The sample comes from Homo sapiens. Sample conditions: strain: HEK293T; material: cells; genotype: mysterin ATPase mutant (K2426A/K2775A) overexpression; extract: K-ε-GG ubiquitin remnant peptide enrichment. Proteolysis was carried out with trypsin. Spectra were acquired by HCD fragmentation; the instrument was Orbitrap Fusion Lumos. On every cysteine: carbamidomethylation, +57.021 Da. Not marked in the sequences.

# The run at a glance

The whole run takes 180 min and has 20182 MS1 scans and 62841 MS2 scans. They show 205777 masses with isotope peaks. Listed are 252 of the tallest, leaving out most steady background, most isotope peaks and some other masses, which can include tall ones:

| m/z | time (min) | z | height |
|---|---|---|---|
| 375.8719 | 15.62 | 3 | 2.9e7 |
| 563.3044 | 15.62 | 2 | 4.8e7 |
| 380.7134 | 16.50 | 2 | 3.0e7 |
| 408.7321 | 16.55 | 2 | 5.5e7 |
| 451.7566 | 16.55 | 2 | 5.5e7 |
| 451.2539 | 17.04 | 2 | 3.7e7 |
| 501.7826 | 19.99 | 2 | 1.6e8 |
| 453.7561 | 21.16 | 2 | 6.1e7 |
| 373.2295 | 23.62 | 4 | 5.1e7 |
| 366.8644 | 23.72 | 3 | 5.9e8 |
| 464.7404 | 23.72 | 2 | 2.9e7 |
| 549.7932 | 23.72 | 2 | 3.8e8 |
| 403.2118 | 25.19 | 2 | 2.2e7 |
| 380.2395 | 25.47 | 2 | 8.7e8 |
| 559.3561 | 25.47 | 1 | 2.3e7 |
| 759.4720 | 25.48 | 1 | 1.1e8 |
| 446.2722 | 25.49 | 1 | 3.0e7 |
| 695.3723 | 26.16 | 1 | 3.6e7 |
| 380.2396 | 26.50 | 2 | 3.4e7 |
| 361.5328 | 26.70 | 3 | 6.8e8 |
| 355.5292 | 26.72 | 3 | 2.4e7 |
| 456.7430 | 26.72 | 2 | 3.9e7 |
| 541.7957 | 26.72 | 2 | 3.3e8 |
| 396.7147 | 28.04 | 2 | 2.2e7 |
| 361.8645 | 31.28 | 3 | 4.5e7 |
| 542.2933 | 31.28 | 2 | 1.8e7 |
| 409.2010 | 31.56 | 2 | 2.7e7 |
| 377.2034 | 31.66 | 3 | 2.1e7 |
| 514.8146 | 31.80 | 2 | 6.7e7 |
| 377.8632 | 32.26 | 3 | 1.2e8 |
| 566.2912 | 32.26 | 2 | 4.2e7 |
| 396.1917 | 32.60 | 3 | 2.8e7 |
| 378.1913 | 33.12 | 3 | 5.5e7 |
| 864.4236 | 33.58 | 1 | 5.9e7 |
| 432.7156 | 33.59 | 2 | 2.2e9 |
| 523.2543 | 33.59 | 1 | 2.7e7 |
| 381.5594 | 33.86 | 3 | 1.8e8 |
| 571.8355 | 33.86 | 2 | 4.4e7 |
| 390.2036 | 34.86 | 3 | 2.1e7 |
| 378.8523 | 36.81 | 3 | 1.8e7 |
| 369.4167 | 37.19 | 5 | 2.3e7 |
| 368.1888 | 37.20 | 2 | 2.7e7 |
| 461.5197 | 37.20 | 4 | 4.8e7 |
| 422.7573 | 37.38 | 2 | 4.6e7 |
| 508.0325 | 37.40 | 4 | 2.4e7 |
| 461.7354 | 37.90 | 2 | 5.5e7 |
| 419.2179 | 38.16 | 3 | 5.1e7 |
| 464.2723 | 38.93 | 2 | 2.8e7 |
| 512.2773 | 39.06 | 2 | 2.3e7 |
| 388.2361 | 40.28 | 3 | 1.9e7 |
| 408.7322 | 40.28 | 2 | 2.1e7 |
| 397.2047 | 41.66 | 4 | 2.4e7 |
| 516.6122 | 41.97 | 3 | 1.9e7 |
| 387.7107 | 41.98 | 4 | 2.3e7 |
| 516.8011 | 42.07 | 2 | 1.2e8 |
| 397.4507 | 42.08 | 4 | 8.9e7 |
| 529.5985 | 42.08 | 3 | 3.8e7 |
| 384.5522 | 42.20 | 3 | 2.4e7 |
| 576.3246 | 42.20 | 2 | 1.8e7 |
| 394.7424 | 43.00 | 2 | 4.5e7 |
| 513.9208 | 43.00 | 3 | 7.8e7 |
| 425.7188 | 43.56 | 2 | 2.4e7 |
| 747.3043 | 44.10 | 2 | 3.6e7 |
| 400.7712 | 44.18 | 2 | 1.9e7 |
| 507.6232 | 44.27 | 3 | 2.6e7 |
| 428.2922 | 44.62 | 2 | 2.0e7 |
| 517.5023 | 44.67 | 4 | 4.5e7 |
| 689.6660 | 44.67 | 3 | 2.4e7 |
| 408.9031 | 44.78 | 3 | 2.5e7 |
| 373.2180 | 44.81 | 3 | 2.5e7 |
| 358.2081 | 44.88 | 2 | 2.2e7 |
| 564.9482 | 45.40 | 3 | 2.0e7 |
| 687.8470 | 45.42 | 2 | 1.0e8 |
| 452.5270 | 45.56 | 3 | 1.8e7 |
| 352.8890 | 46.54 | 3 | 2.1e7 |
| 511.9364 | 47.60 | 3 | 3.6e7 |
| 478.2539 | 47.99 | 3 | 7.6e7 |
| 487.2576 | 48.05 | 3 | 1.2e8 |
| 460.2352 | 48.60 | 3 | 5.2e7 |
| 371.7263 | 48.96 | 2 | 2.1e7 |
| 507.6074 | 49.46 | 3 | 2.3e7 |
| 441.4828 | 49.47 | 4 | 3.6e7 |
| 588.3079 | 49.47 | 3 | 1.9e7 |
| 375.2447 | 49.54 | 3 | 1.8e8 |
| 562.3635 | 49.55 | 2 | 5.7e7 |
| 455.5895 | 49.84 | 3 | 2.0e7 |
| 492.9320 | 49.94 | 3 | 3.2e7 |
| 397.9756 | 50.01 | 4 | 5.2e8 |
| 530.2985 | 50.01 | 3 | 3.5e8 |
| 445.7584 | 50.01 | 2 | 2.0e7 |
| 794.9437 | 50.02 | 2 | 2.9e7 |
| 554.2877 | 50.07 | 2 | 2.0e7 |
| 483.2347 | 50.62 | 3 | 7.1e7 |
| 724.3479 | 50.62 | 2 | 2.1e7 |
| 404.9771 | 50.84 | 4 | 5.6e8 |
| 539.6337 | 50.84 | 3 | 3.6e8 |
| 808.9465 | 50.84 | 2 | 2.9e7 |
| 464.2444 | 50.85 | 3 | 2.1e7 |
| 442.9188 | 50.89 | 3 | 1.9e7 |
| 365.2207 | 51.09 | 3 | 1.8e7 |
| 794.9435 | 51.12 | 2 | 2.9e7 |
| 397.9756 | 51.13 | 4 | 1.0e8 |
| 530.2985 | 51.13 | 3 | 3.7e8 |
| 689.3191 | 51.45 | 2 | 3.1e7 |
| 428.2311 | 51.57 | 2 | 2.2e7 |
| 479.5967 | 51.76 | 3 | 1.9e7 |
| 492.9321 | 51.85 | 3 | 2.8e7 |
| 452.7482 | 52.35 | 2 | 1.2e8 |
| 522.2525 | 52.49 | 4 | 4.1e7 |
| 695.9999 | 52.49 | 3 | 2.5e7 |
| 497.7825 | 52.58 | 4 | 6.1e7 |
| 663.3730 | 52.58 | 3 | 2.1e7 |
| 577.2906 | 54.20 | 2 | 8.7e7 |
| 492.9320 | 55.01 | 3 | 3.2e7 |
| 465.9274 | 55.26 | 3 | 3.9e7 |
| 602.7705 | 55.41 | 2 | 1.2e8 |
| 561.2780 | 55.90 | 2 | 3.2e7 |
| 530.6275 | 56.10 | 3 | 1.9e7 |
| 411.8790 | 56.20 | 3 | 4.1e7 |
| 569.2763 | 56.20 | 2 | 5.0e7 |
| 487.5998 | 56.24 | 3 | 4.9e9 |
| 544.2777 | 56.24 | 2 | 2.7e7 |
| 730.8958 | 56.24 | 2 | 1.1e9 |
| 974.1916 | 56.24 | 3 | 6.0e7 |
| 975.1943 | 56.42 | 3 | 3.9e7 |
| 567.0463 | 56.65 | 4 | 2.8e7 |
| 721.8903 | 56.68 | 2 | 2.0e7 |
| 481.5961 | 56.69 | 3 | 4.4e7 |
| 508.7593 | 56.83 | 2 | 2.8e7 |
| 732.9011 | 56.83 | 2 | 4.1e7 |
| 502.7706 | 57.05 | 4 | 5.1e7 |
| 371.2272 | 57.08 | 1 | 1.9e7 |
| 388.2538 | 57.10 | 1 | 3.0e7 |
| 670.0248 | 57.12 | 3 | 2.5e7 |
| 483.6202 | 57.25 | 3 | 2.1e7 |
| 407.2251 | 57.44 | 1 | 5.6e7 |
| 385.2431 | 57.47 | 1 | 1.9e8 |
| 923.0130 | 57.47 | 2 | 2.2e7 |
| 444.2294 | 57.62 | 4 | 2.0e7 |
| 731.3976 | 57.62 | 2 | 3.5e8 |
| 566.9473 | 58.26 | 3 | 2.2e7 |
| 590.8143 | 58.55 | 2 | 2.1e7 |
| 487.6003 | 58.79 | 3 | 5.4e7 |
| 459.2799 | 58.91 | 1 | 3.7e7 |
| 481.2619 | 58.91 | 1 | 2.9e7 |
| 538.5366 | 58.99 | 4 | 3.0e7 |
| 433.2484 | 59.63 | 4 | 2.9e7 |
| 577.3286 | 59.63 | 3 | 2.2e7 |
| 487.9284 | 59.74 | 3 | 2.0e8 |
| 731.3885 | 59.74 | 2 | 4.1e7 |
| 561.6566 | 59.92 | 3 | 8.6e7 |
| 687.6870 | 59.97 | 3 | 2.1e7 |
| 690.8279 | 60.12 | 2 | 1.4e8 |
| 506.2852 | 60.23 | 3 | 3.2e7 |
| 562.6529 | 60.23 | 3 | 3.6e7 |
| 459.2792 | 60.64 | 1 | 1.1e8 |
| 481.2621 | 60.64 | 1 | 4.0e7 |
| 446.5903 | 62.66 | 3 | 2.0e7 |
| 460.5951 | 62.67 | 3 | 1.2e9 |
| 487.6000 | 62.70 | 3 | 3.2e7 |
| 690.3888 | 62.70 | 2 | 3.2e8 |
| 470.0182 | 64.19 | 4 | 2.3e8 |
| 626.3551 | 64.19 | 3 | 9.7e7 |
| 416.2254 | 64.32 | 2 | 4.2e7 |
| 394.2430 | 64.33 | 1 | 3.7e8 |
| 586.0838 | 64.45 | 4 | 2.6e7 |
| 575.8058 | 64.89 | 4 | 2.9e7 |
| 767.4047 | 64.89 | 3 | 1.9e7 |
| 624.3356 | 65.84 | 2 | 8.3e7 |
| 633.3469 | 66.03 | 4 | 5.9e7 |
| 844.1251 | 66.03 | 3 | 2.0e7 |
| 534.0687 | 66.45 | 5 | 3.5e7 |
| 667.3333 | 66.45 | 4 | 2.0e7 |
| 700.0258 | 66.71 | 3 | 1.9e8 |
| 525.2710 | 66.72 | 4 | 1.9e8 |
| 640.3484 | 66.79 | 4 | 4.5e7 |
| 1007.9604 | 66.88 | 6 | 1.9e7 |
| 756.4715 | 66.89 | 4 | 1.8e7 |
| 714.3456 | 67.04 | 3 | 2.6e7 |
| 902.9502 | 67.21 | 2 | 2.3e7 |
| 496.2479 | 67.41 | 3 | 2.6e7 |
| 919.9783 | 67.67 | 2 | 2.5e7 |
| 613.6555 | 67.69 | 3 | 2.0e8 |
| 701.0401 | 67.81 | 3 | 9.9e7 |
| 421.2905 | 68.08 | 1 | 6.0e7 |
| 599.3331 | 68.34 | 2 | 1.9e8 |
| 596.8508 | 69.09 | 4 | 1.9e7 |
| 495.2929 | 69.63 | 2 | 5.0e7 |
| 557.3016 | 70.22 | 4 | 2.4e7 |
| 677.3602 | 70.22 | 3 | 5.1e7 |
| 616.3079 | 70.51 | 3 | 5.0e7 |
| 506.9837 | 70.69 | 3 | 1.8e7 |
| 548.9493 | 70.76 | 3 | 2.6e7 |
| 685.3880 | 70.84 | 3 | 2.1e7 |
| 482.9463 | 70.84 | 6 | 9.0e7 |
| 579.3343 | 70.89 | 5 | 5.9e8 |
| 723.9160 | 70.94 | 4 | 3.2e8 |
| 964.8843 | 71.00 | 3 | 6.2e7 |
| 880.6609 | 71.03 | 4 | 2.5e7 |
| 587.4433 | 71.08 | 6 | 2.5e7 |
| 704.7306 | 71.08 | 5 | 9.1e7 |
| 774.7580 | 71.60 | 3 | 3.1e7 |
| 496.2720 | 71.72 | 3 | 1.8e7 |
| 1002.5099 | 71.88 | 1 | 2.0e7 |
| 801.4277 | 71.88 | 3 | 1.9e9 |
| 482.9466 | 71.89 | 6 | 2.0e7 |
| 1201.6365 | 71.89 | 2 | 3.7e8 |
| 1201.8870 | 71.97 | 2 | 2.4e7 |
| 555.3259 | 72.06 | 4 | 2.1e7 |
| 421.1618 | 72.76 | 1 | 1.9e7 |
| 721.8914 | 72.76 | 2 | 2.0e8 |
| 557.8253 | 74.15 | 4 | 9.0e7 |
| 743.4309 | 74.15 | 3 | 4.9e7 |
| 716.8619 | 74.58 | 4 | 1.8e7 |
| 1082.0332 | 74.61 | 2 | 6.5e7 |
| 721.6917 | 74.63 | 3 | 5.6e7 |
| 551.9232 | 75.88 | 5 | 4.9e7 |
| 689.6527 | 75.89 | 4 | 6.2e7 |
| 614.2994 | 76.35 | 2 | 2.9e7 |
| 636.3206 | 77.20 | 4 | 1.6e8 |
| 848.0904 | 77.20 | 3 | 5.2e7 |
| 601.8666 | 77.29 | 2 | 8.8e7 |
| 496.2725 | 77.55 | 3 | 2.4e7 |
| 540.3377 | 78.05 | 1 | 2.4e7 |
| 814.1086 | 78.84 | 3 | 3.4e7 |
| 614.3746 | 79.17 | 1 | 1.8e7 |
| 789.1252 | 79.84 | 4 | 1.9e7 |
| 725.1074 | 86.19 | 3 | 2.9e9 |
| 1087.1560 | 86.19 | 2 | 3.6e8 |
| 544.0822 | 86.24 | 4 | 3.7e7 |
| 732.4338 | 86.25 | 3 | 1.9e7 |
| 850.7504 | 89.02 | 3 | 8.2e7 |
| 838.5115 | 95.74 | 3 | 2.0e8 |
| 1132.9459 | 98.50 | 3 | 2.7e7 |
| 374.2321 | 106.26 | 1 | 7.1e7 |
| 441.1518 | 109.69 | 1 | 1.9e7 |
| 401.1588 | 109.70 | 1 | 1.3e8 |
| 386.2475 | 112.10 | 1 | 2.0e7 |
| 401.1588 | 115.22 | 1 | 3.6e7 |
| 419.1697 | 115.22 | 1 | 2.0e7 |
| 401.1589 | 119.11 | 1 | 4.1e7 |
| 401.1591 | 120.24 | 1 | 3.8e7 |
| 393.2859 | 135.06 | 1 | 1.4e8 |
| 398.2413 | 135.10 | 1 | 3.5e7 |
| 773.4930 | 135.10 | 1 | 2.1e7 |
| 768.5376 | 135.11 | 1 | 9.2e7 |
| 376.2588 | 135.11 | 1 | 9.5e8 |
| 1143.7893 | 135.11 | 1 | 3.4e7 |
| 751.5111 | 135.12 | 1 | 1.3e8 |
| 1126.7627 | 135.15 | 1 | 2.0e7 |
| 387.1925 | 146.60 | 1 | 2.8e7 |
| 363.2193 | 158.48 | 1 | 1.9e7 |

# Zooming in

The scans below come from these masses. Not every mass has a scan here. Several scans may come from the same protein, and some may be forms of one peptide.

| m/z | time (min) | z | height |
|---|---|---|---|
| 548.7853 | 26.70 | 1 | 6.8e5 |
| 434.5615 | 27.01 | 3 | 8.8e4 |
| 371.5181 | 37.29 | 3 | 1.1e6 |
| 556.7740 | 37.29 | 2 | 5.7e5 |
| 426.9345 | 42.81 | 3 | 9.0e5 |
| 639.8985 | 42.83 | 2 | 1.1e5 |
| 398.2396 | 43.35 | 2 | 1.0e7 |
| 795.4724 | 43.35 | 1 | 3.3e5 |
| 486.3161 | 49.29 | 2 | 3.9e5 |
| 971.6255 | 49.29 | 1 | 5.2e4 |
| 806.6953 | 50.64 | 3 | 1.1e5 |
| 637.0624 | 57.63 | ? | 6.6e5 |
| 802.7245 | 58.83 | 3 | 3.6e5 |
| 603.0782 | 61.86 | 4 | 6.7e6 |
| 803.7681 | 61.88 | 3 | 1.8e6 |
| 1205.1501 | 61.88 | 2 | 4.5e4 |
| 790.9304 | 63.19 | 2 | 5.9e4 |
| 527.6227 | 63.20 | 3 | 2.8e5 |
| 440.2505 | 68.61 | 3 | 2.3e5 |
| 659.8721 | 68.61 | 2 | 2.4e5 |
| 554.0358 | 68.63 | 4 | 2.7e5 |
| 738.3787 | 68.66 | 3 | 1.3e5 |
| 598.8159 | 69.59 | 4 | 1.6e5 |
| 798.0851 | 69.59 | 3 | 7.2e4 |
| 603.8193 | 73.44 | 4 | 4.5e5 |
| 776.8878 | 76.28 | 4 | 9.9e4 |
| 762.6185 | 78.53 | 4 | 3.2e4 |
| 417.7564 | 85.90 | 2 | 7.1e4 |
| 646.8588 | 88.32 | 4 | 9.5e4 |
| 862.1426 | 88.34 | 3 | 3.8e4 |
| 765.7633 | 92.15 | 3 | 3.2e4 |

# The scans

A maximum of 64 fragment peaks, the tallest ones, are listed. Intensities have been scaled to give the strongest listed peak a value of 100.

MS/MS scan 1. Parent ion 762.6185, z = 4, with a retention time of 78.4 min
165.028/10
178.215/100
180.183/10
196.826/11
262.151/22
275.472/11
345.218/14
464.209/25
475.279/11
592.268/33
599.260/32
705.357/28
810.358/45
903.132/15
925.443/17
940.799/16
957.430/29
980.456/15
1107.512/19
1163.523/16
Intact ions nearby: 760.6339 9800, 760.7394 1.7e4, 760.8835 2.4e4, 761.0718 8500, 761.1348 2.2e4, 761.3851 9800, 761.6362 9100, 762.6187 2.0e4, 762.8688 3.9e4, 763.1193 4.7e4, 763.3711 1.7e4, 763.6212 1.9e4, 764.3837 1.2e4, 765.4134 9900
Interpreted peaks:
y2+ +SR 262.151
y4+ +SD 464.209
y5+ +Q 592.268
y6+ +L 705.357
y9+ +CEI 1107.512
y14++ 925.443
b5+ 599.260
b7+ +PN 810.358
b8+ +F 957.430
Candidate peptides:
#1 CHSLTPNFLQMQLQK[GG]CEILQSDSR: 0.90
Source protein: Kelch-like ECH-associated protein 1 (KEAP1, Q14145)

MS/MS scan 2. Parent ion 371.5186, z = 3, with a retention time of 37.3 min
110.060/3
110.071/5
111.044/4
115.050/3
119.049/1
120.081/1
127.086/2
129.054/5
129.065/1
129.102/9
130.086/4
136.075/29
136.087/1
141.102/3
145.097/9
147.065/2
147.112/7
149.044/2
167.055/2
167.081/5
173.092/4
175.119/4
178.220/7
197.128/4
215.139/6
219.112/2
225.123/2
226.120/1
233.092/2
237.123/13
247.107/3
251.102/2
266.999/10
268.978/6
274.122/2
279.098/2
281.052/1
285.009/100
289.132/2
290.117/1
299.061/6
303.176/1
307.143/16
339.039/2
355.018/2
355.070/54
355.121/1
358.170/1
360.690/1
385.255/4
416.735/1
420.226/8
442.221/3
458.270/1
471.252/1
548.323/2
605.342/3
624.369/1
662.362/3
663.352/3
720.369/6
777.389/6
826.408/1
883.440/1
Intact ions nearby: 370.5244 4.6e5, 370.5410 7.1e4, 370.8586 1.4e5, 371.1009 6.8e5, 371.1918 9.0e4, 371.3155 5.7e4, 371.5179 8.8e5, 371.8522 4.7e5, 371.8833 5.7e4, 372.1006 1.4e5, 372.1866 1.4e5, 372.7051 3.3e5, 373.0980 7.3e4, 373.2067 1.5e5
Interpreted peaks:
y1+ +K 147.112
y2+ +C 307.143
y3+ +L 420.226
y4+ +K[GG] 662.362
y5+ +D 777.389
b2+ +AT 173.092
y1-H2O+ 129.102
y1-NH3+ 130.086
y2-H2O+ 289.132
y2-NH3+ 290.117
a2+ 145.097
internal-DK[GG]L 471.252
imm(Y) 136.075
Candidate peptides:
#1 ATYDK[GG]LCK: 0.99
Source protein: Small ribosomal subunit protein eS25 (RPS25, P62851)

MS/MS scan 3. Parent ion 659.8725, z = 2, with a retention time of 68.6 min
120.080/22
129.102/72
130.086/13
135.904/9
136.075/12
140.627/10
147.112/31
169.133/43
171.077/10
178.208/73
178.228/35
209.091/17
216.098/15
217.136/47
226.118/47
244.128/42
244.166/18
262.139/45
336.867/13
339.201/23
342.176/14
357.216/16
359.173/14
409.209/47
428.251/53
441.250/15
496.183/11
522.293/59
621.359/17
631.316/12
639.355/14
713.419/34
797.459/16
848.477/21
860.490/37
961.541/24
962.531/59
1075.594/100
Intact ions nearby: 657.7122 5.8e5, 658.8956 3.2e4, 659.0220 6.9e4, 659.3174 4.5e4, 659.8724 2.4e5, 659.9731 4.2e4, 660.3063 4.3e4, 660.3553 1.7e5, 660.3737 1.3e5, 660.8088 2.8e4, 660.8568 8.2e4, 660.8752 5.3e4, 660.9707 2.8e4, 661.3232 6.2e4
Interpreted peaks:
y1+ +K 147.112
y2+ +D 262.139
y3+ +F 409.209
y4+ +L 522.293
y5+ +V 621.359
y7+ +NL 848.477
y8+ +N 962.531
y9+ +L 1075.594
b2+ +DK 244.128
b3+ +L 357.216
b7+ 797.459
y1-H2O+ 129.102
y1-NH3+ 130.086
b2-H2O+ 226.118
b3-H2O+ 339.201
internal-LNN 342.176
imm(F) 120.080
Candidate peptides:
#1 DKLNNLVLFDK: 0.99
Source protein: Small ribosomal subunit protein eS25 (RPS25, P62851)
Looks chimeric with: IMNTFSVVPSPK (2+, m/z 660.36): y2+ 244.166, b3+ 359.173, y4+ 428.251, y7+ 713.419, y8+ 860.490

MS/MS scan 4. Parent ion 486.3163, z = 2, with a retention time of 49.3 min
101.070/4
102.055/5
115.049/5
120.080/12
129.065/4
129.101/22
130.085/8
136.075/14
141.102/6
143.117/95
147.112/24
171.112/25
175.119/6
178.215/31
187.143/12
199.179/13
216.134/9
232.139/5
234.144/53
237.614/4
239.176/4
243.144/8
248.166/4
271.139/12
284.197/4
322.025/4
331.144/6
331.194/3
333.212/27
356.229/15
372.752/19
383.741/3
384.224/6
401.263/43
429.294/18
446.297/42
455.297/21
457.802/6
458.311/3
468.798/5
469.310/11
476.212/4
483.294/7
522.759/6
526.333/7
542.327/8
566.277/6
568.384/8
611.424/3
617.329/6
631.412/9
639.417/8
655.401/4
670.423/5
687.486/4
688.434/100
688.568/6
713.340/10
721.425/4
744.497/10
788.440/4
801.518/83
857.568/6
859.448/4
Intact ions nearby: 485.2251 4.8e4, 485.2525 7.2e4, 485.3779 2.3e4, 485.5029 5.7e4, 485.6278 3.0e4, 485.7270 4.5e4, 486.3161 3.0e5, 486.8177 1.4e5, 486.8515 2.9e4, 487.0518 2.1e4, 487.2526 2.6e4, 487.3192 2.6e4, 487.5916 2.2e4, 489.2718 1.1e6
Interpreted peaks:
y1+ +K 147.112
y2+ +S 234.144
y3+ +V 333.212
y4+ +L 446.297
y5+ +K[GG] 688.434
y6+ +I 801.518
y6++ 401.263
y7++ +L 457.802
b2+ +GL 171.112
b3+ +I 284.197
b4+ +K[GG] 526.333
b5+ +L 639.417
y1-H2O+ 129.101
y1-NH3+ 130.085
y2-H2O+ 216.134
y5-H2O+ 670.423
a2+ 143.117
a5+ 611.424
internal-IK[GG] 356.229
internal-K[GG]LV 455.297
internal-LIK[GG] 469.310
internal-K[GG]LVS 542.327
internal-IK[GG]LV 568.384
Candidate peptides:
#1 GLIK[GG]LVSK: 0.99
Source protein: Small ribosomal subunit protein eS25 (RPS25, P62851)

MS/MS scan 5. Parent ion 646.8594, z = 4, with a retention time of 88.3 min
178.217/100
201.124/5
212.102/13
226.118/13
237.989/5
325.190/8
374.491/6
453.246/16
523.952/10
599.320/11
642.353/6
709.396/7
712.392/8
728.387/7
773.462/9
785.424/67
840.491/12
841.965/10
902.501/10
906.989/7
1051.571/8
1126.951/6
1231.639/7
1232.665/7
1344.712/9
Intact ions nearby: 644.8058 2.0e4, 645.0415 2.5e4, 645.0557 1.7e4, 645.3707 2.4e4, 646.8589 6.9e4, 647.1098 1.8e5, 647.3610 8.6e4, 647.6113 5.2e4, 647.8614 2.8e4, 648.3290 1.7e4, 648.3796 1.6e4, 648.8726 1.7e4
Interpreted peaks:
y5+ 599.320
y6+ +L 712.392
y9+ +NYK[GG] 1231.639
y10+ +I 1344.712
y12++ +PQ 785.424
y12+++ 523.952
y13++ +L 841.965
y15+++ +LE 642.353
b8+ 773.462
b9+ +E 902.501
y11-NH3++ 728.387
internal-LS 201.124
internal-PQ 226.118
internal-PQIN 453.246
Candidate peptides:
#1 VGLGLGYLELPQINYK[GG]LSVEHK: 0.90
Source protein: Protein flightless-1 homolog (FLII, Q13045)

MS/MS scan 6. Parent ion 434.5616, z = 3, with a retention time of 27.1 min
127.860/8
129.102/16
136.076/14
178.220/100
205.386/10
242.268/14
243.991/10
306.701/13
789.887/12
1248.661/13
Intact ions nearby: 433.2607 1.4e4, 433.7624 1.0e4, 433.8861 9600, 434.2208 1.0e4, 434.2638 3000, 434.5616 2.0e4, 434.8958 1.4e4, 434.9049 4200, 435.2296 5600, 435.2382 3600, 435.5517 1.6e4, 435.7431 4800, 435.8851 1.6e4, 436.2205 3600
Interpreted peaks: no assignments
Candidate peptides: no peptide assigned

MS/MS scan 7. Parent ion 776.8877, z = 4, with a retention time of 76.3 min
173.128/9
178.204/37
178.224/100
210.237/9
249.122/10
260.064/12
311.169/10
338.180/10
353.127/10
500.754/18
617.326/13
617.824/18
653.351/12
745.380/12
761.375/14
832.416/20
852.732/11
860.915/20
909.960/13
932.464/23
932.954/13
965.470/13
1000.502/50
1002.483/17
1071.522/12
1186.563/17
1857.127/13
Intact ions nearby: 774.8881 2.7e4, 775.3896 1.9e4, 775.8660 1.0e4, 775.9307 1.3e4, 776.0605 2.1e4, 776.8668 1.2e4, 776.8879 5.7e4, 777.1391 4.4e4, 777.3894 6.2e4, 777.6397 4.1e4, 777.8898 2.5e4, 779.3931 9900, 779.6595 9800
Interpreted peaks:
y6+ 761.375
y7+ +A 832.416
y9+ +PA 1000.502
y9++ 500.754
y11+ +DA 1186.563
y3-NH3+ 338.180
y16-NH3++ 965.470
b3-H2O+ 311.169
a2+ 173.128
Candidate peptides:
#1 LSQQLCDVTLQVK[GG]YQDAPAAQFMAHK: 0.60
Source protein: Kelch-like ECH-associated protein 1 (KEAP1, Q14145), if the peptide is right

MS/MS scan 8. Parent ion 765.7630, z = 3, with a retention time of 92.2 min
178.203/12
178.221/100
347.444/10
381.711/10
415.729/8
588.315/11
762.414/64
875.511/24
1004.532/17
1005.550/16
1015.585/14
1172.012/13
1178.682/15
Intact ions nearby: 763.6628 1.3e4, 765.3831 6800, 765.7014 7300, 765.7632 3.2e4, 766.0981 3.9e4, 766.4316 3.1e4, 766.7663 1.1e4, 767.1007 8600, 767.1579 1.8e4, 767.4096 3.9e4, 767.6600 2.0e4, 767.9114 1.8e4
Interpreted peaks:
y6+ 762.414
y6++ 381.711
y7+ +L 875.511
y8+ +E 1004.532
b9+ 1015.585
Candidate peptides:
#1 LYK[GG]VGLGLGYLELPQINYK: 0.60
Source protein: Protein flightless-1 homolog (FLII, Q13045), if the peptide is right

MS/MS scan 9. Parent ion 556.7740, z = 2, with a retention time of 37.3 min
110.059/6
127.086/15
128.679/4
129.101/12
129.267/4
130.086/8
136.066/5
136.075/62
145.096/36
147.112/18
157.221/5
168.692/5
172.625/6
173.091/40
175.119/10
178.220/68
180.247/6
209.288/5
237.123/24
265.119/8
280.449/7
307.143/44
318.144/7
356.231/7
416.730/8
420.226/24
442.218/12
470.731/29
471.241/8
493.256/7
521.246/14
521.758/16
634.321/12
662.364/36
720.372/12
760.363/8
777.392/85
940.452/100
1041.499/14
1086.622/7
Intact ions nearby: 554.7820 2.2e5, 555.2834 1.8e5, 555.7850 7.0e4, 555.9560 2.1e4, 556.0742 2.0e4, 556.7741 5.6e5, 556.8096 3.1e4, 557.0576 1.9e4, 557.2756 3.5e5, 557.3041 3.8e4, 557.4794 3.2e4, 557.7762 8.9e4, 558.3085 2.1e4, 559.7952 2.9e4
The same neutral mass as scan 2, at another charge and at about the same time. Recurring here: scan 2's b2+, y1+, y2+, y3+, y4+ and y5+.
Interpreted peaks:
y1+ +K 147.112
y2+ +C 307.143
y3+ +L 420.226
y4+ +K[GG] 662.364
y5+ +D 777.392
y6+ +Y 940.452
y6++ 470.731
y7+ +T 1041.499
y7++ 521.246
b2+ +AT 173.091
y1-H2O+ 129.101
y1-NH3+ 130.086
y5-NH3+ 760.363
b3-H2O+ 318.144
a2+ 145.096
internal-TY-CO 237.123
internal-TY 265.119
internal-YDK[GG]L 634.321
imm(Y) 136.075
Candidate peptides:
#1 ATYDK[GG]LCK: 0.99
Source protein: Small ribosomal subunit protein eS25 (RPS25, P62851)

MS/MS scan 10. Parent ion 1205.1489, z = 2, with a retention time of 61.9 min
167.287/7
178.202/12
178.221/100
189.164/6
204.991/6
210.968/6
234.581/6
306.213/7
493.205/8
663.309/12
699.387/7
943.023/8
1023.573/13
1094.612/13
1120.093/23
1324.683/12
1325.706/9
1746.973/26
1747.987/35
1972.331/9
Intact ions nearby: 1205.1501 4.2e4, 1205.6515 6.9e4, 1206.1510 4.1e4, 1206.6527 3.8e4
Interpreted peaks:
y5+ 699.387
y8+ +PLN 1023.573
y9+ +A 1094.612
y11+ +TE 1324.683
y15+ 1746.973
y19++ 1120.093
b6+ 663.309
internal-PEEH 493.205
y15+ isotope 1747.987
Candidate peptides:
#1 VAPEEHPVLLTEAPLNPK[GG]ANR: 0.90
Source protein: Actin, cytoplasmic 2 (ACTG1, P63261) (or a close relative)

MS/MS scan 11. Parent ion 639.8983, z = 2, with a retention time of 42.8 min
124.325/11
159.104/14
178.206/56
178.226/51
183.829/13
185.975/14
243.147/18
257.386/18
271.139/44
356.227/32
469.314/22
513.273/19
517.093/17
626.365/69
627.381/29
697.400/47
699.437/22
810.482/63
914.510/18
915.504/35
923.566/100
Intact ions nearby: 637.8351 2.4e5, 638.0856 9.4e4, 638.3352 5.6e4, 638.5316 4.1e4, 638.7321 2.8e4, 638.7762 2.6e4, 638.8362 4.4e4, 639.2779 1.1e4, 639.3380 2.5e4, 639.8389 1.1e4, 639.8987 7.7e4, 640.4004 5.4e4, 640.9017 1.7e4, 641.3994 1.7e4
Interpreted peaks:
y5+ 626.365
y6+ +A 697.400
y7+ +I 810.482
y8+ +I 923.566
b2+ +IK[GG] 356.227
b3+ +I 469.314
Candidate peptides:
#1 IK[GG]IIAPPERK: 0.90
Source protein: Actin, cytoplasmic 2 (ACTG1, P63261) (or a close relative)

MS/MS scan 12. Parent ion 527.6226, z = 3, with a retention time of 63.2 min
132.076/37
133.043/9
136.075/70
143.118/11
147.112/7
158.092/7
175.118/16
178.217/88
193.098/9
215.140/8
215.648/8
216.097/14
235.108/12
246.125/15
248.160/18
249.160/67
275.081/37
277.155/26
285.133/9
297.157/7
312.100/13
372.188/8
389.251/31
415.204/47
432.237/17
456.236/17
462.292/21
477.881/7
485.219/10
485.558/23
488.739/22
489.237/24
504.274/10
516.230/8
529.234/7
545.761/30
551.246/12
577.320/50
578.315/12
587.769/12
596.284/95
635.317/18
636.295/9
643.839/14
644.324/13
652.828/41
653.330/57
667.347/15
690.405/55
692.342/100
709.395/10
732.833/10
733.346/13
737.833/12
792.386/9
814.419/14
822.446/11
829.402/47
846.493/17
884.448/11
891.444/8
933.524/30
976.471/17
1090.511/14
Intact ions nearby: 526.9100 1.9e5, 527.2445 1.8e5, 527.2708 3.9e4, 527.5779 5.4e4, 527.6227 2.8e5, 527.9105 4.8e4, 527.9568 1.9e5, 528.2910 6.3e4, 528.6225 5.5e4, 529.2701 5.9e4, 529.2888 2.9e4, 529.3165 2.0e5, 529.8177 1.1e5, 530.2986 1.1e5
Interpreted peaks:
y1+ +K 147.112
y2+ +T 248.160
y4+ +TL 462.292
y5+ +D 577.320
y6+ +L 690.405
y8+ +GV 846.493
y9+ +S 933.524
y12++ +LEK[GG] 709.395
b2+ +YL 277.155
b6+ 792.386
b7+ +V 891.444
b11++ 667.347
y11-H2O++ 643.839
a2+ 249.160
imm(Y) 136.075
Candidate peptides:
#1 YLEK[GG]SGVLDTLTK: 0.99
Source protein: c-Myc-binding protein (MYCBP, Q99417)
Looks chimeric with: NCLTNFHGMDLTR (3+, m/z 526.91): y1+ 175.118, b2+ 275.081, y3+ 389.251, y4+ 504.274, y5+ 635.317, y6+ 692.342, y7+ 829.402, y8+ 976.471, y9+ 1090.511

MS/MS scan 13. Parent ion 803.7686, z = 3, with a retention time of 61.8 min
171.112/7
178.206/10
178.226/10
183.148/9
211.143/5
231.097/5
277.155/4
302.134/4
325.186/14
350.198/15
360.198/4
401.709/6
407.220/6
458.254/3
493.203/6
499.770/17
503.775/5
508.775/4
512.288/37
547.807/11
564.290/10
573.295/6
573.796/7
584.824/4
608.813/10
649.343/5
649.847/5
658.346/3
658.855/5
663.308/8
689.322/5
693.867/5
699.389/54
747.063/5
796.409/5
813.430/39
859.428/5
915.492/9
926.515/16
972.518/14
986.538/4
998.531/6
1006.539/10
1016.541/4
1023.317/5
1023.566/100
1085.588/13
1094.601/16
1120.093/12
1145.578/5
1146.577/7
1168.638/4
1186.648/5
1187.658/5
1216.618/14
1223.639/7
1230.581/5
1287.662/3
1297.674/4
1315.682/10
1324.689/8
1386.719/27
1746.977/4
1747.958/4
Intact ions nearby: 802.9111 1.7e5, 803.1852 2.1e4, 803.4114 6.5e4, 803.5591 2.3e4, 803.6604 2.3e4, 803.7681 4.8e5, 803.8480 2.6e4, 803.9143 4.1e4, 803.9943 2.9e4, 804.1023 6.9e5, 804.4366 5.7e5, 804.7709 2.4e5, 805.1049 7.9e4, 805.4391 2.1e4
Same neutral mass as scan 10, at another charge and at about the same time. Recurring here: scan 10's b6+, y5+, y8+, y9+, y11+, y15+ and y19++.
Interpreted peaks:
y3+ +ANR 360.198
y5+ +PK[GG] 699.389
y5++ 350.198
y6+ +N 813.430
y6++ 407.220
y7+ +L 926.515
y8+ +P 1023.566
y8++ 512.288
y9+ +A 1094.601
y9++ 547.807
y10+ +E 1223.639
y11+ +T 1324.689
y15+ 1746.977
y19++ 1120.093
y19+++ 747.063
b2+ +VA 171.112
b6+ 663.308
b8+ +PV 859.428
b9+ +L 972.518
b10+ +L 1085.588
b11+ +T 1186.648
b12+ +E 1315.682
b12++ 658.346
b13+ +A 1386.719
b13++ 693.867
y6-NH3+ 796.409
y8-NH3+ 1006.539
y8-NH3++ 503.775
y17-NH3++ 998.531
b11-H2O+ 1168.638
b11-H2O++ 584.824
b12-H2O+ 1297.674
b12-H2O++ 649.343
b18-H2O++ 1016.541
internal-PL-CO 183.148
internal-PL 211.143
internal-TE 231.097
internal-TEA 302.134
internal-PLN 325.186
internal-PEEH 493.203
internal-PEEHPV 689.322
b12-H2O++ isotope 649.847
b11+ isotope 1187.658
Candidate peptides:
#1 VAPEEHPVLLTEAPLNPK[GG]ANR: 0.99
Source protein: Actin, cytoplasmic 2 (ACTG1, P63261) (or a close relative)

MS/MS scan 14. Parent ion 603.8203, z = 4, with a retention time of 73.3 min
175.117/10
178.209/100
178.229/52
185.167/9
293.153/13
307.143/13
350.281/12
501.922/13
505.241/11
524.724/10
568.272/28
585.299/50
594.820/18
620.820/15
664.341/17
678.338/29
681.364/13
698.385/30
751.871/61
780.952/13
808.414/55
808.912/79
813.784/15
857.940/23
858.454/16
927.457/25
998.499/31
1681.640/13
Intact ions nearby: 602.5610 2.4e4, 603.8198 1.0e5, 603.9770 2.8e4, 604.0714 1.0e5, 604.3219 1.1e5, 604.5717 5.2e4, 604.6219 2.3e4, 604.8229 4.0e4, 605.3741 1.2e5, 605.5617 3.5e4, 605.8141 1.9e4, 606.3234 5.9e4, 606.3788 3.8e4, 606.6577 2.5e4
Interpreted peaks:
y2+ +CK 307.143
y7+ 927.457
y8+ +A 998.499
y9++ +K[GG] 620.820
y10++ +D 678.338
y11++ +F 751.871
y12++ +L 808.414
y13++ +V 857.940
b5+ 585.299
b5++ 293.153
b6+ +L 698.385
b5-NH3+ 568.272
b6-NH3+ 681.364
internal-FDK[GG] 505.241
y12++ isotope 808.912
Candidate peptides:
#1 DKLNNLVLFDK[GG]ATYDKLCK: 0.99
Source protein: Small ribosomal subunit protein eS25 (RPS25, P62851)

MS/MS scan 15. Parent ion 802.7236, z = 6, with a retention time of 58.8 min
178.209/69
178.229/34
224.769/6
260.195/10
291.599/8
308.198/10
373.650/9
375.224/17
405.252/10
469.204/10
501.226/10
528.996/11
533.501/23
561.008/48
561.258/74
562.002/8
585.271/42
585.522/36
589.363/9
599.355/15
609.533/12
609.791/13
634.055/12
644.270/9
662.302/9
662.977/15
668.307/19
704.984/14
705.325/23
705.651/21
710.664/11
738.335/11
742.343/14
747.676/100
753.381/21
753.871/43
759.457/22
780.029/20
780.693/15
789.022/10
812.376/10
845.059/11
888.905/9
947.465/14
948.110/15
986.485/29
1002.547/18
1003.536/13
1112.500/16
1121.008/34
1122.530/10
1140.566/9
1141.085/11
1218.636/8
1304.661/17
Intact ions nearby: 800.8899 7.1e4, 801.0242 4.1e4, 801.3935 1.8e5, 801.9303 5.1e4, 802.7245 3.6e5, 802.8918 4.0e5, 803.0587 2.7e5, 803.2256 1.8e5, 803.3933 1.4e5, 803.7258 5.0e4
Interpreted peaks: no assignments
Candidate peptides: no peptide assigned

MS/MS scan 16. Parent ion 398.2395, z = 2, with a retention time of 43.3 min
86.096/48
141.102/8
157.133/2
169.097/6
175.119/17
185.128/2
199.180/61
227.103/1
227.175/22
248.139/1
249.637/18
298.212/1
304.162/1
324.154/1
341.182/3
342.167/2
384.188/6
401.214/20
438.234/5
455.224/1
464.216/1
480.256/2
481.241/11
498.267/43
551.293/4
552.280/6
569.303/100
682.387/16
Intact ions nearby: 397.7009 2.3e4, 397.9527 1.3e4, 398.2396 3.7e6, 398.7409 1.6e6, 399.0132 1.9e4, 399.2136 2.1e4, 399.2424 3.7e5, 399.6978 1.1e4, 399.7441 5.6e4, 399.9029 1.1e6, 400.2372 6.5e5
Interpreted peaks:
y1+ +R 175.119
y2+ +E 304.162
y3+ +P 401.214
y4+ +P 498.267
y4++ 249.637
y5+ +A 569.303
y6+ +I 682.387
b2+ +II 227.175
b3+ +A 298.212
y3-NH3+ 384.188
y4-H2O+ 480.256
y4-NH3+ 481.241
y5-H2O+ 551.293
y5-NH3+ 552.280
a2+ 199.180
internal-AP-CO 141.102
internal-IA-CO 157.133
internal-AP 169.097
internal-IA 185.128
internal-PE 227.103
internal-PPE 324.154
imm(L/I) 86.096
Candidate peptides:
#1 IIAPPER: 0.99
Source protein: Actin, cytoplasmic 2 (ACTG1, P63261) (or a close relative)

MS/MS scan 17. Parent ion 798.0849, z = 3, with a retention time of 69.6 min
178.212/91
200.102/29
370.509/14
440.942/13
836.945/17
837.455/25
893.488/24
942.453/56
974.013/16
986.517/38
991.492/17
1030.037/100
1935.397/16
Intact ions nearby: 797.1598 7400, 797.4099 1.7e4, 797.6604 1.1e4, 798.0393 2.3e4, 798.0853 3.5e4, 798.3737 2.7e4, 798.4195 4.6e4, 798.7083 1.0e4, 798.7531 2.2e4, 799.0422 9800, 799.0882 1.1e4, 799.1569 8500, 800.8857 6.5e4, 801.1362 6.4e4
Interpreted peaks:
y15++ 836.945
y16++ +L 893.488
y18++ +GE 986.517
y19++ +S 1030.037
Candidate peptides:
#1 YGISGELAMRPLASLSGGQK[GG]SR: 0.60
Source protein: ATP-binding cassette sub-family F member 3 (ABCF3, Q9NUQ8), if the peptide is right

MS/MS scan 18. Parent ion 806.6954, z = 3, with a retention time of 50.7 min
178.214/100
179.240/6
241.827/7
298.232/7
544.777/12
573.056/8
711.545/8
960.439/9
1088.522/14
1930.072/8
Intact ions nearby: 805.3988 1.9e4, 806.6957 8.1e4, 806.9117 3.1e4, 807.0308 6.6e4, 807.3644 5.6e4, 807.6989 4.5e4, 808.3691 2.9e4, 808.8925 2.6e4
Interpreted peaks:
y8+ 1088.522
y8++ 544.777
Candidate peptides:
#1 EENQAGPEATTSDPQDLDMK[GG]K: 0.50
#2 EENQAGPEATTSDPQDLDMKK[GG]: 0.10
The site of the modification is ambiguous.
Source protein: Paralemmin-1 (PALM, O75781), if the peptide is right

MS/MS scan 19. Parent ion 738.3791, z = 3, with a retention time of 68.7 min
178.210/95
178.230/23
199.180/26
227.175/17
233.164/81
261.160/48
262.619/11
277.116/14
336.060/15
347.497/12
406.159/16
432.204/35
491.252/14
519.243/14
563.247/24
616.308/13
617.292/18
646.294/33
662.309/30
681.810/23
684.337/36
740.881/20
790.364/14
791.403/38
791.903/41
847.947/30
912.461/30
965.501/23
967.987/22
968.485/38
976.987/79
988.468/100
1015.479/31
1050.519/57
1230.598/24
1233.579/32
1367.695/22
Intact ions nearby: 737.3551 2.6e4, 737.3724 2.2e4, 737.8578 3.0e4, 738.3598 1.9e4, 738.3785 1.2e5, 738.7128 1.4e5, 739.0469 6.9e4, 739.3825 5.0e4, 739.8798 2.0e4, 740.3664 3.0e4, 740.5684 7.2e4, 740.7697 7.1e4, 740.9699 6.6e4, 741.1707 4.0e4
Interpreted peaks:
y3+ +PCR 432.204
y4+ +M 563.247
y5+ +V 662.309
y6+ +Q 790.364
y8+ +PT 988.468
y9+ +K[GG] 1230.598
y10++ +H 684.337
y11++ +L 740.881
y12++ +T 791.403
y13++ +L 847.947
y14++ +E 912.461
y15++ +E 976.987
y16++ +F 1050.519
b2+ +IF 261.160
b4+ +EE 519.243
y15-H2O++ 967.987
y15-NH3++ 968.485
b8-H2O+ 965.501
a2+ 233.164
a4+ 491.252
internal-FE 277.116
internal-FEE 406.159
y12++ isotope 791.903
Candidate peptides:
#1 IFEELTLHK[GG]PTQVMPCR: 0.99
Source protein: Kelch-like ECH-associated protein 1 (KEAP1, Q14145)

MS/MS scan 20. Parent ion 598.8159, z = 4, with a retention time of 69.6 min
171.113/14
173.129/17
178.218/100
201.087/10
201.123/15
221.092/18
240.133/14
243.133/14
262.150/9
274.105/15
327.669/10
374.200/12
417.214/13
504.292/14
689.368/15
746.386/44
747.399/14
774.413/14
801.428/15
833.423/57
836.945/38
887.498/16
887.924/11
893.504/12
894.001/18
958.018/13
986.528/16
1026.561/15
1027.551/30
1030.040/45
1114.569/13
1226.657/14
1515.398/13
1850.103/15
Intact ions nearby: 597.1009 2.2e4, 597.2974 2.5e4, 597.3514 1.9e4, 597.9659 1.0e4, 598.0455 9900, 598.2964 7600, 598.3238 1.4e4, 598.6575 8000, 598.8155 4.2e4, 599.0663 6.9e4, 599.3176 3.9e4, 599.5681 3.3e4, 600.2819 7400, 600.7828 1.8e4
Interpreted peaks:
y2+ +SR 262.150
y3+ +K[GG] 504.292
y5+ +GQ 689.368
y6+ +G 746.386
y7+ +S 833.423
y7++ 417.214
y14++ 801.428
y15++ +A 836.945
y16++ +L 893.504
y17++ +E 958.018
y18++ +G 986.528
y19++ +S 1030.040
b2+ +YG 221.092
internal-GI 171.113
internal-IS-CO 173.129
internal-IS 201.123
internal-EL 243.133
internal-SGE 274.105
y16++ isotope 894.001
Candidate peptides:
#1 YGISGELAMRPLASLSGGQK[GG]SR: 0.99
Source protein: ATP-binding cassette sub-family F member 3 (ABCF3, Q9NUQ8)

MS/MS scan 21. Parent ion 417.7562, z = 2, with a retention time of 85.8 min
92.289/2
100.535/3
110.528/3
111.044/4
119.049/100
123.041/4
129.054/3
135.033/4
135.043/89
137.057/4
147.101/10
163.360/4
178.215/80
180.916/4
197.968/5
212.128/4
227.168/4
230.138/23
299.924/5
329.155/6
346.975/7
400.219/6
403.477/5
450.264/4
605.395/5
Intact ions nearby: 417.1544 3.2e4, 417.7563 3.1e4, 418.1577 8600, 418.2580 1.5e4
Interpreted peaks: no assignments
Candidate peptides: not identified

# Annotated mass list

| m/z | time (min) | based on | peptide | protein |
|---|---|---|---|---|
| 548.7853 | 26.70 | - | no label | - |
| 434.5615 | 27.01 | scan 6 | no label | - |
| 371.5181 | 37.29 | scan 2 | ATYDK[GG]LCK | RPS25 |
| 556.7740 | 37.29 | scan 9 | ATYDK[GG]LCK | RPS25 |
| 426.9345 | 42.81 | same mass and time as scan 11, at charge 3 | IK[GG]IIAPPERK | ACTG1 (or a close relative) |
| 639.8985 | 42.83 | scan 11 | IK[GG]IIAPPERK | ACTG1 (or a close relative) |
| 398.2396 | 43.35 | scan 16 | IIAPPER | ACTG1 (or a close relative) |
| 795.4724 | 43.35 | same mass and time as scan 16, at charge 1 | IIAPPER | ACTG1 (or a close relative) |
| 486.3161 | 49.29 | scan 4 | GLIK[GG]LVSK | RPS25 |
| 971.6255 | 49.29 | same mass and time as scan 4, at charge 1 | GLIK[GG]LVSK | RPS25 |
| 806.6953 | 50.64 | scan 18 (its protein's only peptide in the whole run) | EENQAGPEATTSDPQDLDMK[GG]K (uncertain) | PALM, if the peptide is right (rests on one peptide) |
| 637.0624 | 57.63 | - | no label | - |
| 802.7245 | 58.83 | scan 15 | no label | - |
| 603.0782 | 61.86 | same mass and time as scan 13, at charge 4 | VAPEEHPVLLTEAPLNPK[GG]ANR | ACTG1 (or a close relative) |
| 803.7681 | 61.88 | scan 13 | VAPEEHPVLLTEAPLNPK[GG]ANR | ACTG1 (or a close relative) |
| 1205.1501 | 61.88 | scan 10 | VAPEEHPVLLTEAPLNPK[GG]ANR | ACTG1 (or a close relative) |
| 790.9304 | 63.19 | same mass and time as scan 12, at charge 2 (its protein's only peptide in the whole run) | YLEK[GG]SGVLDTLTK | MYCBP (rests on one peptide) |
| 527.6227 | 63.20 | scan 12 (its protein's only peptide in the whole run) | YLEK[GG]SGVLDTLTK | MYCBP (rests on one peptide) |
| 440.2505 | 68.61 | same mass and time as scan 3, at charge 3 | DKLNNLVLFDK | RPS25 |
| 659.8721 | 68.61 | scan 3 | DKLNNLVLFDK | RPS25 |
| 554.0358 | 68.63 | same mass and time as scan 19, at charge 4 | IFEELTLHK[GG]PTQVMPCR | KEAP1 |
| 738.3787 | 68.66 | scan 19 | IFEELTLHK[GG]PTQVMPCR | KEAP1 |
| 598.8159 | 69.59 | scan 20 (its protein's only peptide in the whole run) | YGISGELAMRPLASLSGGQK[GG]SR | ABCF3 (rests on one peptide) |
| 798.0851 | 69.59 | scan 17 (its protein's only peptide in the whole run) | YGISGELAMRPLASLSGGQK[GG]SR (uncertain) | ABCF3, if the peptide is right (rests on one peptide) |
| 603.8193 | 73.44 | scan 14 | DKLNNLVLFDK[GG]ATYDKLCK | RPS25 |
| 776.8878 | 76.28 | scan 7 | LSQQLCDVTLQVK[GG]YQDAPAAQFMAHK (uncertain) | KEAP1, if the peptide is right |
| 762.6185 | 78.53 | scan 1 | CHSLTPNFLQMQLQK[GG]CEILQSDSR | KEAP1 |
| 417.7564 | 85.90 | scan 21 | no label | - |
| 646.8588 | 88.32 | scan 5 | VGLGLGYLELPQINYK[GG]LSVEHK | FLII |
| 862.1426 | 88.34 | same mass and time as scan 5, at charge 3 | VGLGLGYLELPQINYK[GG]LSVEHK | FLII |
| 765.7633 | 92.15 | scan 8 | LYK[GG]VGLGLGYLELPQINYK (uncertain) | FLII, if the peptide is right |

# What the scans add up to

- Scans 1 and 19: 2 peptides of Kelch-like ECH-associated protein 1 (KEAP1, Q14145). These scans cover residues 273-296 and 304-320 of its 624 residues. Scan 7 may belong here too.
- Scans 2, 3, 4, 9 and 14: 4 peptides of Small ribosomal subunit protein eS25 (RPS25, P62851). These scans cover residues 42-60 and 95-102 of its 125 residues.
- Scans 10, 11, 13 and 16: 3 peptides of Actin, cytoplasmic 2 (ACTG1, P63261). These scans cover residues 96-116 and 327-336 of its 375 residues. Each could also come from a close relative.